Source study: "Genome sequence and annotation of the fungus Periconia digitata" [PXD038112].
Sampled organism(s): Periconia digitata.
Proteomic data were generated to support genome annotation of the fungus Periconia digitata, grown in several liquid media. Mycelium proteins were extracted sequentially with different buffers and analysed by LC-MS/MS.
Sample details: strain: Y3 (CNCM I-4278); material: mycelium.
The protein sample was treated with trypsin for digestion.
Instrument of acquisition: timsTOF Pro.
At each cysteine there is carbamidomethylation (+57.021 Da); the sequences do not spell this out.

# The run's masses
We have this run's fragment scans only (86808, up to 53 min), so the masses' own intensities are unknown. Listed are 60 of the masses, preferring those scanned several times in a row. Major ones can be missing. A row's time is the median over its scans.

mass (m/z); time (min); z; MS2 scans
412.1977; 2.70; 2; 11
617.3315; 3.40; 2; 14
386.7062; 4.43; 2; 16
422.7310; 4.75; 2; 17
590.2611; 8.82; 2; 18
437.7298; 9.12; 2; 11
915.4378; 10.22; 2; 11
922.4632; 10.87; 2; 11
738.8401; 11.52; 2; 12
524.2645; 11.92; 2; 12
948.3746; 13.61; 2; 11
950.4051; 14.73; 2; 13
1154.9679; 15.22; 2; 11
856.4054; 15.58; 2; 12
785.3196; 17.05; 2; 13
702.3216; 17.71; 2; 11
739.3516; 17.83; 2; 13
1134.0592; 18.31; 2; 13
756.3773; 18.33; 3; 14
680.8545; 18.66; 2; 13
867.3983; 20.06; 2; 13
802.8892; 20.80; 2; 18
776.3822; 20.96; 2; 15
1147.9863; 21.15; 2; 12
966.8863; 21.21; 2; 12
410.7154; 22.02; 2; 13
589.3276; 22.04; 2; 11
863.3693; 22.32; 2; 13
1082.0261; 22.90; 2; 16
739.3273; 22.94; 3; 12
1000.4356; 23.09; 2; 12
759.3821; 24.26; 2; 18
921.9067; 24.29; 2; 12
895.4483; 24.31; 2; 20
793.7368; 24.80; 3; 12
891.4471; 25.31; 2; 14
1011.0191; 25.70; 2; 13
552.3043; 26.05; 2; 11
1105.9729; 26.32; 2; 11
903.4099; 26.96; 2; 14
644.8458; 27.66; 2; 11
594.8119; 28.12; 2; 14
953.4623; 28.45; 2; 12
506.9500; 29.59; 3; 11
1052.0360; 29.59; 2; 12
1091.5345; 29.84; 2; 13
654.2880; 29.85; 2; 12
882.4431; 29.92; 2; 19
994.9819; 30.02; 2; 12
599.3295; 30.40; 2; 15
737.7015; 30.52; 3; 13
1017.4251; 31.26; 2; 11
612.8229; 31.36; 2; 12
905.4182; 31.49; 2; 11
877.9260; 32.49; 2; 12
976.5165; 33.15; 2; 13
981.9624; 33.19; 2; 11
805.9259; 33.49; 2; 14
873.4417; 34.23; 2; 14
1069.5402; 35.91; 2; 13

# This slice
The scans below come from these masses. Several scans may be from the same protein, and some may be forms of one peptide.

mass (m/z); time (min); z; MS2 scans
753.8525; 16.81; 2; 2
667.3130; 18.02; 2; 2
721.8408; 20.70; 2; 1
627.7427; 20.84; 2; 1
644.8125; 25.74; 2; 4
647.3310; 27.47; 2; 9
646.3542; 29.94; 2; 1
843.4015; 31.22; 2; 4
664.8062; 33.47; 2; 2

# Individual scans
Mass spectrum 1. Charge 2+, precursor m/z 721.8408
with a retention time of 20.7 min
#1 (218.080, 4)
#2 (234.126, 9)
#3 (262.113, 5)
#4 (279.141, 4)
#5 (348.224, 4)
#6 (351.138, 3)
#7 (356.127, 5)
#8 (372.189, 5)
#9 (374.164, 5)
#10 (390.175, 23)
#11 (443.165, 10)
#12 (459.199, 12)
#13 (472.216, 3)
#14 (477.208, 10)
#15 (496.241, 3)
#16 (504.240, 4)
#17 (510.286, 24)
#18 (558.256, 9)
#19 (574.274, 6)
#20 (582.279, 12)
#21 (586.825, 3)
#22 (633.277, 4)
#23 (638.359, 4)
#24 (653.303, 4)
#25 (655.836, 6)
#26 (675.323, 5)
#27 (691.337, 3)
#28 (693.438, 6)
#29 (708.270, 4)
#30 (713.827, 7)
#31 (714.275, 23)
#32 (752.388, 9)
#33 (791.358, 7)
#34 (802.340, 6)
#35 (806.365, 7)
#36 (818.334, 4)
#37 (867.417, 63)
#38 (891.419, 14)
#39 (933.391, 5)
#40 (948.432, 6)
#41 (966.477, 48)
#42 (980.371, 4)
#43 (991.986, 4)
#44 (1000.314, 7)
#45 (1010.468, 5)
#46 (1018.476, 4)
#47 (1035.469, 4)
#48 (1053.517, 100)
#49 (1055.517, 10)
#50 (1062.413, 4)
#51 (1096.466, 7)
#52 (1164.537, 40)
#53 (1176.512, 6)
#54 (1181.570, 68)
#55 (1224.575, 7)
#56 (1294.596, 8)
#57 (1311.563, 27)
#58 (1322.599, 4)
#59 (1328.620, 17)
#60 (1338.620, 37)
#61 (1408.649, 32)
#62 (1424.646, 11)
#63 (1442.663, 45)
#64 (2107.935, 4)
Candidates: {"NFQSVDNQYLSK": 0.99}
Explained peaks: y4 = 510.286, y6 = 752.388, y7 = 867.417, y8 = 966.477, y9 = 1053.517, y10 = 1181.570, y11 = 1328.620, b2 = 262.113, b3 = 390.175, b4 = 477.208, b8 = 933.391, b9 = 1096.466, y10-NH3 = 1164.537, y10-H2O^2 = 582.279, b4-H2O = 459.199, b5-H2O = 558.256, a2 = 234.126

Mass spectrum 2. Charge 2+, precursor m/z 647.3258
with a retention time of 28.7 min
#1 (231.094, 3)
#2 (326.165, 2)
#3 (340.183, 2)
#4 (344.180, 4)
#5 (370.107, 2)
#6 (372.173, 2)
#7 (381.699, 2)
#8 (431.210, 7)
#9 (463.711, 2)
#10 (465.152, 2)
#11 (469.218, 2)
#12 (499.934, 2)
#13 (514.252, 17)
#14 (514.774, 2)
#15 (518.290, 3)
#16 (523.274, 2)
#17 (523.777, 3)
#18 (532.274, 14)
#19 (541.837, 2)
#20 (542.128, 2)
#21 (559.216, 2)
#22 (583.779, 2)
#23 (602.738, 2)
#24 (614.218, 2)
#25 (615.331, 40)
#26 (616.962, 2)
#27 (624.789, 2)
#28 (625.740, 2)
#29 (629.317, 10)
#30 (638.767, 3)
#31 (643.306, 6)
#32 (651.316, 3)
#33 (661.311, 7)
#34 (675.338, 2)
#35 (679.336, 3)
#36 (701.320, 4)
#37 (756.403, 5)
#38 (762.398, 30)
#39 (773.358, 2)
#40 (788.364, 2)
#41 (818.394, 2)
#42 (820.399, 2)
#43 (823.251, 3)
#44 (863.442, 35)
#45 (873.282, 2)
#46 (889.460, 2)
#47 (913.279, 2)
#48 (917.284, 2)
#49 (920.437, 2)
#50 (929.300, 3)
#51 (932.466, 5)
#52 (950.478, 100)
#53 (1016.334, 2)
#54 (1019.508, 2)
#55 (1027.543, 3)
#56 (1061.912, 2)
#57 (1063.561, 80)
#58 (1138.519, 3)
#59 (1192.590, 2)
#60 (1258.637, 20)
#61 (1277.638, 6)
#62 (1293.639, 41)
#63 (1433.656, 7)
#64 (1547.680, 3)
Candidates: {"TELSTFPLEEK": 0.99}
Explained peaks: y5 = 615.331, y6 = 762.398, y6^2 = 381.699, y7 = 863.442, y8 = 950.478, y9 = 1063.561, y10 = 1192.590, b2 = 231.094, b3 = 344.180, b4 = 431.210, b8 = 889.460, y8-H2O = 932.466, y9-H2O^2 = 523.274, y9-NH3^2 = 523.777, b3-H2O = 326.165, b5-H2O = 514.252, b6-H2O = 661.311, PLE internal = 340.183, LEE internal = 372.173

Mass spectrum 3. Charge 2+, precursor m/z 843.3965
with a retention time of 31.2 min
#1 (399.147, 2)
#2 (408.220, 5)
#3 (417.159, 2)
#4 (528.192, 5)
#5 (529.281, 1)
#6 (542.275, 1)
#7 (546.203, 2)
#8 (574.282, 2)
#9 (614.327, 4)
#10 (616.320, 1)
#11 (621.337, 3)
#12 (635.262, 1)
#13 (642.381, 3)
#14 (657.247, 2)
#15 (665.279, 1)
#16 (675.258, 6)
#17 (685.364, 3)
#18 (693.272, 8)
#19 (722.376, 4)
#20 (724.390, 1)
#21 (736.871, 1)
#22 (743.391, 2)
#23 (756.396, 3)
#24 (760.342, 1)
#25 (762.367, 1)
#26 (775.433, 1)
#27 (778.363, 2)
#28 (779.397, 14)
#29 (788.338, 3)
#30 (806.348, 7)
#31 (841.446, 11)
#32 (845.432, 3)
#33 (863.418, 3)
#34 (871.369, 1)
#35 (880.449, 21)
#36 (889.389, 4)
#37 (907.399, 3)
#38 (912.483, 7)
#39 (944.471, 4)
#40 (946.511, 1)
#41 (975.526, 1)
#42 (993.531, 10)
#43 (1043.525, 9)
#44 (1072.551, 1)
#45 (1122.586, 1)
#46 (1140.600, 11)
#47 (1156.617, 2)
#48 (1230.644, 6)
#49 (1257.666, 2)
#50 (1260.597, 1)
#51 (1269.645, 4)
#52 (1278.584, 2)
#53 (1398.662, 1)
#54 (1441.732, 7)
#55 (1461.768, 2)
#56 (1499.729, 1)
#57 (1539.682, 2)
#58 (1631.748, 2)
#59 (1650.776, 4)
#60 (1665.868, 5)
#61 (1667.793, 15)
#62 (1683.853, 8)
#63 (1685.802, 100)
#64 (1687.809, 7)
Candidates: {"EGTEEFITGTNVFNK": 0.99}
Explained peaks: y3 = 408.220, y5 = 621.337, y6 = 722.376, y7 = 779.397, y8 = 880.449, y9 = 993.531, y10 = 1140.600, y11 = 1269.645, y12 = 1398.662, y13 = 1499.729, b4 = 417.159, b5 = 546.203, b6 = 693.272, b7 = 806.348, b8 = 907.399, b12 = 1278.584, b14 = 1539.682, y7-NH3 = 762.367, y8-NH3 = 863.418, y9-H2O = 975.526, y10-H2O = 1122.586, b4-H2O = 399.147, b5-H2O = 528.192, b6-H2O = 675.258, b7-H2O = 788.338, b8-H2O = 889.389, a7 = 778.363, prec = 1685.802
Probably mixed in: GEIELTVTSAAPLDNR (2+, m/z 843.43): b5 = 542.275, y6 = 685.364, y7 = 756.396, y9 = 944.471, b11 = 1072.551, y12 = 1257.666

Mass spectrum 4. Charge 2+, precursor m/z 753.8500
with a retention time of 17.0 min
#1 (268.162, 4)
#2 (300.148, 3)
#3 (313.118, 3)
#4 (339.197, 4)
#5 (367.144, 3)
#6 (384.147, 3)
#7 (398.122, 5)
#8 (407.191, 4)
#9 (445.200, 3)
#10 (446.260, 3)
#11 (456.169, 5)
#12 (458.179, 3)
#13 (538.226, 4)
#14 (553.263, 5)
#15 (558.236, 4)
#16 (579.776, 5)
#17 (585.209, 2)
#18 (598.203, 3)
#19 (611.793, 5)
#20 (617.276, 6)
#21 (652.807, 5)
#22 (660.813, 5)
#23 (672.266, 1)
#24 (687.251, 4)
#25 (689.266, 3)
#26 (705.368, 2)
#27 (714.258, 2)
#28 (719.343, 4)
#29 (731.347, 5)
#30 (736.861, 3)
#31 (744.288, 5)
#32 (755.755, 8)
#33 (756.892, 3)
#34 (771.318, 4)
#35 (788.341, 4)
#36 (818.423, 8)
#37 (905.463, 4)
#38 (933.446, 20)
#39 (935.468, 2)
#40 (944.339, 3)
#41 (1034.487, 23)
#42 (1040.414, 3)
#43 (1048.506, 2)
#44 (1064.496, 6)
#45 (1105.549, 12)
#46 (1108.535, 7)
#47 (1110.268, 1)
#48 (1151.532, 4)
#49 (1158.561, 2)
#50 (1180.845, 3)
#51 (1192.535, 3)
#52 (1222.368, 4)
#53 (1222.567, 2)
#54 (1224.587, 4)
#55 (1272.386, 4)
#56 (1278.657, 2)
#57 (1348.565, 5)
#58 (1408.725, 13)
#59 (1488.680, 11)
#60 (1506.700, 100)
Candidates: {"ADGSAATDVSDADIAK": 0.90}
Explained peaks: y4 = 446.260, y7 = 719.343, y8 = 818.423, y9 = 933.446, y10 = 1034.487, y11 = 1105.549, y11^2 = 553.263, y14^2 = 660.813, b8 = 689.266, b9 = 788.341, y12-H2O = 1158.561, y12-H2O^2 = 579.776, b4-H2O = 313.118, b5-H2O = 384.147

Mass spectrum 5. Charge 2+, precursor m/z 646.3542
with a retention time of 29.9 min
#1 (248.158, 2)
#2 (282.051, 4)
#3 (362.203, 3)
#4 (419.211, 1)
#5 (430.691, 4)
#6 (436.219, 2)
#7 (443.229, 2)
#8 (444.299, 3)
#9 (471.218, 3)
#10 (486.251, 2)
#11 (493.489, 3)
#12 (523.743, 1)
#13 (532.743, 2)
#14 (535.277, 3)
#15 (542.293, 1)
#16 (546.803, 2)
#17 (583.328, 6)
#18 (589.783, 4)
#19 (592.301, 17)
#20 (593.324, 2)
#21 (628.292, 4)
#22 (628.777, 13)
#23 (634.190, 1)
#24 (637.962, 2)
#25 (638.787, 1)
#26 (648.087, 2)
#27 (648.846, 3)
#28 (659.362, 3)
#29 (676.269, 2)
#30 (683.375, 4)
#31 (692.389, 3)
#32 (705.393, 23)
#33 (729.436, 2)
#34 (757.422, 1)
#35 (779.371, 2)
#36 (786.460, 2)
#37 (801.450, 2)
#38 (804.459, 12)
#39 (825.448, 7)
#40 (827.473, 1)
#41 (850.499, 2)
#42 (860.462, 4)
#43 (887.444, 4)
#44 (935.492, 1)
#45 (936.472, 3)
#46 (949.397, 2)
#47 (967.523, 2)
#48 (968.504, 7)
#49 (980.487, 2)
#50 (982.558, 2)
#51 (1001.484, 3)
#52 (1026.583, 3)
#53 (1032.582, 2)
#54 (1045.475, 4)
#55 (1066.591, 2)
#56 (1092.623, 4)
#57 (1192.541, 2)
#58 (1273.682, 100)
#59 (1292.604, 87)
Candidates: {"QPVYVLGVGMTK": 0.99}
Explained peaks: y2 = 248.158, y4 = 436.219, y7 = 705.393, y8 = 804.459, y9 = 967.523, y10 = 1066.591, b7 = 757.422, b4-NH3 = 471.218, b6-NH3 = 683.375

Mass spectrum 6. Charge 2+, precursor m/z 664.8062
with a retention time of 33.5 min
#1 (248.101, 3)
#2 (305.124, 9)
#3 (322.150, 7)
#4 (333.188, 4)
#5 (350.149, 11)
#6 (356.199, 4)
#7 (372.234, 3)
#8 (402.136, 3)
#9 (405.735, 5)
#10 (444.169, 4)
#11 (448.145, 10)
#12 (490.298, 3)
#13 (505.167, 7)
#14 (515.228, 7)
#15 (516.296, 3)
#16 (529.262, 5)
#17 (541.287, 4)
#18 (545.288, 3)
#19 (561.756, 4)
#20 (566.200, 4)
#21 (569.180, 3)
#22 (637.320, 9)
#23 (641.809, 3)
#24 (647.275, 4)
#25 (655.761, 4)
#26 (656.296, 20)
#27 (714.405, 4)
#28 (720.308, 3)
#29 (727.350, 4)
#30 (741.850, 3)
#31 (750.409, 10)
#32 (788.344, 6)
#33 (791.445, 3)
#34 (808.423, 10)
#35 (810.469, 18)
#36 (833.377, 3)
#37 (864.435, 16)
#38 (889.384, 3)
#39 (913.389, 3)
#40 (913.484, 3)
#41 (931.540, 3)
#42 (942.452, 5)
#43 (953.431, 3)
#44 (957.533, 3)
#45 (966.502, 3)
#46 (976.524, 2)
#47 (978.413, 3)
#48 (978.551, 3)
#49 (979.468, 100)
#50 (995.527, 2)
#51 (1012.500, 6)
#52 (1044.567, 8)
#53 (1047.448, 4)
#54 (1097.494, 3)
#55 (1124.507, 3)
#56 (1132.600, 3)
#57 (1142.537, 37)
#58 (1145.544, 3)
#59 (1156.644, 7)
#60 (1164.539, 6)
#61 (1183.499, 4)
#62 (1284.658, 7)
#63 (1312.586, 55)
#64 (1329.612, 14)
Candidates: {"WYDGGIDVFEK": 0.99}
Explained peaks: y5 = 637.320, y6 = 750.409, y8 = 864.435, y9 = 979.468, y10 = 1142.537, b2 = 350.149, y10-H2O = 1124.507, a2 = 322.150, prec-NH3^2 = 656.296

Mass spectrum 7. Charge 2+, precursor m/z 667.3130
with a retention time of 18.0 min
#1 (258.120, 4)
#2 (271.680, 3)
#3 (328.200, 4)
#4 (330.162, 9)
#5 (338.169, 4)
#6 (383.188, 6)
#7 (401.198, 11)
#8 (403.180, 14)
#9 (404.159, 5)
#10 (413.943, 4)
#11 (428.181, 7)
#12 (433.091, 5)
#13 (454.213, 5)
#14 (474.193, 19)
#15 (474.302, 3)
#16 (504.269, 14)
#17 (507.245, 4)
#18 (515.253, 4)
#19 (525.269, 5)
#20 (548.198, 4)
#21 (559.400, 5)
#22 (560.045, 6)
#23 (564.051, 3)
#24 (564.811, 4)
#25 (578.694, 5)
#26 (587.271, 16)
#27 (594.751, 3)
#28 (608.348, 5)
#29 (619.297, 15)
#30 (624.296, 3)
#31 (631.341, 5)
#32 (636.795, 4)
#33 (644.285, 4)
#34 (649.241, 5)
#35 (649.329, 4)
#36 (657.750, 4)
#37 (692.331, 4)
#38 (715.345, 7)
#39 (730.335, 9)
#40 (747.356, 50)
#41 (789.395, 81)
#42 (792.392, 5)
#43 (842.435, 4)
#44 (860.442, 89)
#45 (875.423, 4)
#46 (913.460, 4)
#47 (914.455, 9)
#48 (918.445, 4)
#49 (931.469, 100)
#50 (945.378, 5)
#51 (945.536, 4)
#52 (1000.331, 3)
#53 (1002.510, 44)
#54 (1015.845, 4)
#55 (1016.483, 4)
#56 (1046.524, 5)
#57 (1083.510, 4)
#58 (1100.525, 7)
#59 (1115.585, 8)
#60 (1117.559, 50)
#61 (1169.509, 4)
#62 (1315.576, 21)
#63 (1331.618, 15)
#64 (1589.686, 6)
Candidates: {"SEWALQDTQQK": 0.99}
Explained peaks: y4 = 504.269, y5 = 619.297, y6 = 747.356, y7 = 860.442, y8 = 931.469, y9 = 1117.559, b4 = 474.193, b5 = 587.271, b6 = 715.345, y6-NH3 = 730.335, y7-H2O = 842.435, y8-H2O = 913.460, y8-NH3 = 914.455, y9-NH3 = 1100.525, b10-H2O = 1169.509, WA internal = 258.120
Probably mixed in: ESIAAAPSSELEK (2+, m/z 666.33): b3 = 330.162, b4 = 401.198, y7 = 789.395, y11 = 1115.585

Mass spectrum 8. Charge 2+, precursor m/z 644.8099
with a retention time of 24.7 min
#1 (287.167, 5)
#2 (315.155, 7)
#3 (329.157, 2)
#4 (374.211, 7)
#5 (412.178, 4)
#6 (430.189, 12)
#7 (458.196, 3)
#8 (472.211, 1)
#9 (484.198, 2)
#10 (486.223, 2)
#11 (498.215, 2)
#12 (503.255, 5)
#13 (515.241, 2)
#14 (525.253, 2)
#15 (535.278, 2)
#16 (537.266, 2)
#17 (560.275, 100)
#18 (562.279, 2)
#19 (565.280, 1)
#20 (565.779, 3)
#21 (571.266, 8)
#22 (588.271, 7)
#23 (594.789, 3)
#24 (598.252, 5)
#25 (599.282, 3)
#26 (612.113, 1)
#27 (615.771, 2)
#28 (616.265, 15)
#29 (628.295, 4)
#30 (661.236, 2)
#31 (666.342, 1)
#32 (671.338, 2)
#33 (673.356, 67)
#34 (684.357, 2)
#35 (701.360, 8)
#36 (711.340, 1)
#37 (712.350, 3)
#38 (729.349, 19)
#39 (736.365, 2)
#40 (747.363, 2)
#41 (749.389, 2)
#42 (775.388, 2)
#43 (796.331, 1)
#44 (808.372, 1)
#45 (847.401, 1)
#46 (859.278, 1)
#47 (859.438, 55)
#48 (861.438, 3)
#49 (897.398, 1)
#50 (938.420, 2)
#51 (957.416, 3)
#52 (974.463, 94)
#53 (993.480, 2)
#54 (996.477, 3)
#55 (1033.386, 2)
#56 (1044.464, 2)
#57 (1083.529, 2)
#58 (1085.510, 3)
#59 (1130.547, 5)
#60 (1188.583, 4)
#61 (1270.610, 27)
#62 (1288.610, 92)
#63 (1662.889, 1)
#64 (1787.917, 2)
Candidates: {"TGGVDWIGEQAR": 0.99}
Explained peaks: y3 = 374.211, y4 = 503.255, y5 = 560.275, y6 = 673.356, y7 = 859.438, y8 = 974.463, y9^2 = 537.266, y10 = 1130.547, y10^2 = 565.779, b5 = 430.189, b6 = 616.265, b7 = 729.349, y4-NH3 = 486.223, b5-H2O = 412.178, b6-H2O = 598.252, b7-H2O = 711.340, b9-H2O = 897.398, a6 = 588.271, a7 = 701.360, prec = 1288.610, GVDW internal = 458.196, DWIG internal = 472.211

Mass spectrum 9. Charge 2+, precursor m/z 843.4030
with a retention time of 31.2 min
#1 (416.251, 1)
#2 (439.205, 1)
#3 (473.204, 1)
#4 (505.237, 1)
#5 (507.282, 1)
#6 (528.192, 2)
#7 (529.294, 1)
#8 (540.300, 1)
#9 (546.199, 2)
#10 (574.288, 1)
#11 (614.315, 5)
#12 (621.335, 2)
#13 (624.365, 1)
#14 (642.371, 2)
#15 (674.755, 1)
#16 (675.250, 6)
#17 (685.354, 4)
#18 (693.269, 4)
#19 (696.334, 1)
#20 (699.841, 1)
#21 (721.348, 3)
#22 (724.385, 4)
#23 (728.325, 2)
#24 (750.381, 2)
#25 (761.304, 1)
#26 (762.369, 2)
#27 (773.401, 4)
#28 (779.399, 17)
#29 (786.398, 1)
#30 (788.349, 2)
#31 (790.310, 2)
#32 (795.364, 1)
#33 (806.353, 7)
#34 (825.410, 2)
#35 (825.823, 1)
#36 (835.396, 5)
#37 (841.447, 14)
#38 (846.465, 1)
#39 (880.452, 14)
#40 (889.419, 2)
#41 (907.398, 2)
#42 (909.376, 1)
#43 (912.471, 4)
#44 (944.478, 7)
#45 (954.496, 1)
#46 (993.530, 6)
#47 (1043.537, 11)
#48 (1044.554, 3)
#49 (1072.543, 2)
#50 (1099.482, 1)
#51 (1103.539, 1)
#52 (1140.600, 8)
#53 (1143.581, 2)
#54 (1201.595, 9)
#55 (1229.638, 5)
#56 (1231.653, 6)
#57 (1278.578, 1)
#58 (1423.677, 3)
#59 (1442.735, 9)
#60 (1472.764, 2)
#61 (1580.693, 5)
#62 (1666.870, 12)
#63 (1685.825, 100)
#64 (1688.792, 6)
Same precursor as scan 3 and at about the same time. The peaks in common include that scan's b7, b8, b12, y5, y7, y8, y9 and y10.
Candidates: {"EGTEEFITGTNVFNK": 0.99}
Explained peaks: y5 = 621.335, y7 = 779.399, y8 = 880.452, y9 = 993.530, y10 = 1140.600, y12^2 = 699.841, b5 = 546.199, b6 = 693.269, b7 = 806.353, b8 = 907.398, b12 = 1278.578, y7-NH3 = 762.369, b5-H2O = 528.192, b6-H2O = 675.250, b7-H2O = 788.349

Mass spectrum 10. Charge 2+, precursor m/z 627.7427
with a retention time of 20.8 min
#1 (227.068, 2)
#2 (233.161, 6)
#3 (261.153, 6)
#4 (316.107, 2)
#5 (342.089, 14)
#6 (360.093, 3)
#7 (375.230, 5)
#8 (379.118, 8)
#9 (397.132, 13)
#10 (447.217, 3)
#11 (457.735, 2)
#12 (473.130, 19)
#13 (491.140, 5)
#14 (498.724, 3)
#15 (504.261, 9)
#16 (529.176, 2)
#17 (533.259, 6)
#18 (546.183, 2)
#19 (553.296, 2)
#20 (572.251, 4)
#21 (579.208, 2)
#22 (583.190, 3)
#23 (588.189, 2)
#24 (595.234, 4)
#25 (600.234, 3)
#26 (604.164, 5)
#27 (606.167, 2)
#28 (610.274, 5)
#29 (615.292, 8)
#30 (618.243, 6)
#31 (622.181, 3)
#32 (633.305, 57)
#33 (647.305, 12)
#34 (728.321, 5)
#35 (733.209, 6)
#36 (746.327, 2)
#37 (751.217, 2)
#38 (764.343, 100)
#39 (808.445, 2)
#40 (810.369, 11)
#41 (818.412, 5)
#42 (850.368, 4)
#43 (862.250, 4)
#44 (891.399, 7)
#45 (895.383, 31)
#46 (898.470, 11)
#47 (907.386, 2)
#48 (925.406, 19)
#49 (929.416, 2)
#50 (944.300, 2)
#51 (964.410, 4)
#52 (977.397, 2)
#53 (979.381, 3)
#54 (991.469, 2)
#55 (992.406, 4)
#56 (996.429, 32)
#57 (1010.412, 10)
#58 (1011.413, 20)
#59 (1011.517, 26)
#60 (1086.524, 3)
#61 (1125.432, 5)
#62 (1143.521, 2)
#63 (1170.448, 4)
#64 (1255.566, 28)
Candidates: {"EDDMMEEVEK": 0.99}
Explained peaks: y4 = 504.261, y5 = 633.305, y6 = 764.343, y7 = 895.383, y8 = 1010.412, y9 = 1125.432, b4 = 491.140, b5 = 622.181, b6 = 751.217, y5-H2O = 615.292, y6-H2O = 746.327, y8-H2O = 992.406, b2-H2O = 227.068, b3-H2O = 342.089, b4-H2O = 473.130, b5-H2O = 604.164, b6-H2O = 733.209, b7-H2O = 862.250

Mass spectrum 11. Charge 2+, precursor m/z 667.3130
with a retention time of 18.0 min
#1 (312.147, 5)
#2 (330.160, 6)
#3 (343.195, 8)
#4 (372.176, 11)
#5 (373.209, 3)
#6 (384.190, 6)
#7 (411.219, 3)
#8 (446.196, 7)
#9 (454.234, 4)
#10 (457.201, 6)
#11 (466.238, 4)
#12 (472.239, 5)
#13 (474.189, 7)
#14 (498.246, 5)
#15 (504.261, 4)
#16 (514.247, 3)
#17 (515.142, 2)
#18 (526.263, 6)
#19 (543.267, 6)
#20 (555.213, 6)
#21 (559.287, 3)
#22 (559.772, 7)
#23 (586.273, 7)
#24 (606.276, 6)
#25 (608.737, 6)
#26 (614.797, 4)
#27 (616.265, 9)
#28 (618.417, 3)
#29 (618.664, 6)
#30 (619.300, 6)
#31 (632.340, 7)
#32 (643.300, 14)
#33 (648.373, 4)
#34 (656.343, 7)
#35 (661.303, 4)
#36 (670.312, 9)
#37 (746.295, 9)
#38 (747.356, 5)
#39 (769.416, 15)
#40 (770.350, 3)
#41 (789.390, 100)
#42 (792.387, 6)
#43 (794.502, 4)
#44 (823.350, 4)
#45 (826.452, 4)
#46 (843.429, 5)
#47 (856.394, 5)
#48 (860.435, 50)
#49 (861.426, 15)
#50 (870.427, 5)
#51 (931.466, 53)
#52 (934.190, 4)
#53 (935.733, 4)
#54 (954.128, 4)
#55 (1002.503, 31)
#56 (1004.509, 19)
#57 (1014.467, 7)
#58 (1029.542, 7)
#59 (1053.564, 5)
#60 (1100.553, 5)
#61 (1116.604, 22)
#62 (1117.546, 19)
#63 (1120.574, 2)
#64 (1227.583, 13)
The same precursor as scan 7 and at about the same time. The peaks in common include scan 7's b4, y4, y5, y6, y7, y8 and y9.
Candidates: {"SEWALQDTQQK": 0.98}
Explained peaks: y4 = 504.261, y5 = 619.300, y6 = 747.356, y7 = 860.435, y8 = 931.466, y8^2 = 466.238, y9 = 1117.546, y9^2 = 559.287, b4 = 474.189, y7-NH3 = 843.429, y9-NH3 = 1100.553, y10-H2O^2 = 614.797, a4 = 446.196

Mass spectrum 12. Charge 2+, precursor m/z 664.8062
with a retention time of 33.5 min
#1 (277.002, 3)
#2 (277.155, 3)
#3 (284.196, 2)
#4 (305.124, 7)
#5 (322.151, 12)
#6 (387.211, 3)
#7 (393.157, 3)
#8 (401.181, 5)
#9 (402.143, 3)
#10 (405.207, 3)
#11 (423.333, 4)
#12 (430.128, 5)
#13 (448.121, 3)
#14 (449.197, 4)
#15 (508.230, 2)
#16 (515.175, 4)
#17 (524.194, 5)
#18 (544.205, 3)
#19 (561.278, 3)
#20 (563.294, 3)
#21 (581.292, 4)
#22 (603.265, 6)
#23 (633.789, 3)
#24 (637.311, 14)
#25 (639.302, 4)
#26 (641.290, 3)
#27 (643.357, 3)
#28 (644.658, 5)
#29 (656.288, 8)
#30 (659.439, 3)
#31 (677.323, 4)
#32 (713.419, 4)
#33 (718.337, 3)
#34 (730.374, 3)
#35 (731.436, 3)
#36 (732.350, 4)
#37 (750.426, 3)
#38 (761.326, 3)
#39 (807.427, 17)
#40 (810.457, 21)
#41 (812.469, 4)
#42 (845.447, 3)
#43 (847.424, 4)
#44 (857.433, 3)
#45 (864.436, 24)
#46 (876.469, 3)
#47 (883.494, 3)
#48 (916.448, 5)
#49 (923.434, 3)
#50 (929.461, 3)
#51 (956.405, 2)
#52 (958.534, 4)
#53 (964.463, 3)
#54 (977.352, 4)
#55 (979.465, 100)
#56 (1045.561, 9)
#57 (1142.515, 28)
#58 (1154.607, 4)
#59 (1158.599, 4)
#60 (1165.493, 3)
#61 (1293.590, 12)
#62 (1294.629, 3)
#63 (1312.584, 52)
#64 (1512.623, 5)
The same precursor as scan 6 and at about the same time. The peaks in common include scan 6's y5, y8, y9 and y10.
Candidates: {"WYDGGIDVFEK": 0.99}
Explained peaks: y5 = 637.311, y7 = 807.427, y8 = 864.436, y9 = 979.465, y10 = 1142.515, y3-H2O = 405.207, y8-NH3 = 847.424, a2 = 322.151, prec-NH3^2 = 656.288

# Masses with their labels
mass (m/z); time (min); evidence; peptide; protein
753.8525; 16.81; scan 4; ADGSAATDVSDADIAK; propanoyl-CoA C-acyltransferase (A0A9W4UN30)
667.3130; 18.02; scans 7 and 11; SEWALQDTQQK; propanoyl-CoA C-acyltransferase (A0A9W4UN30)
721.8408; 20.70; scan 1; NFQSVDNQYLSK; D-arabinono-1,4-lactone oxidase (A0A9W4ULF4)
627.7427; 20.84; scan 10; EDDMMEEVEK; D-arabinono-1,4-lactone oxidase (A0A9W4ULF4)
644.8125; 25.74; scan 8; TGGVDWIGEQAR; D-arabinono-1,4-lactone oxidase (A0A9W4ULF4)
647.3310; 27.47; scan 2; TELSTFPLEEK; D-arabinono-1,4-lactone oxidase (A0A9W4ULF4)
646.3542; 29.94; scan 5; QPVYVLGVGMTK; propanoyl-CoA C-acyltransferase (A0A9W4UN30)
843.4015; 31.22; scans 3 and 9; EGTEEFITGTNVFNK; D-arabinono-1,4-lactone oxidase (A0A9W4ULF4)
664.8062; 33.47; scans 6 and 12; WYDGGIDVFEK; D-arabinono-1,4-lactone oxidase (A0A9W4ULF4)

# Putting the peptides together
- Scans 1, 2, 3, 6, 8, 9, 10 and 12: 6 peptides of D-arabinono-1,4-lactone oxidase (PDIGIT_LOCUS9502, A0A9W4ULF4). These scans cover residues 459-470, 506-516, 525-547, 574-583 and 587-601 of its 602 residues.
- Scans 4, 5, 7 and 11: 3 peptides of propanoyl-CoA C-acyltransferase (PDIGIT_LOCUS11842, A0A9W4UN30). These scans cover residues 6-17, 397-412 and 442-452 of its 457 residues.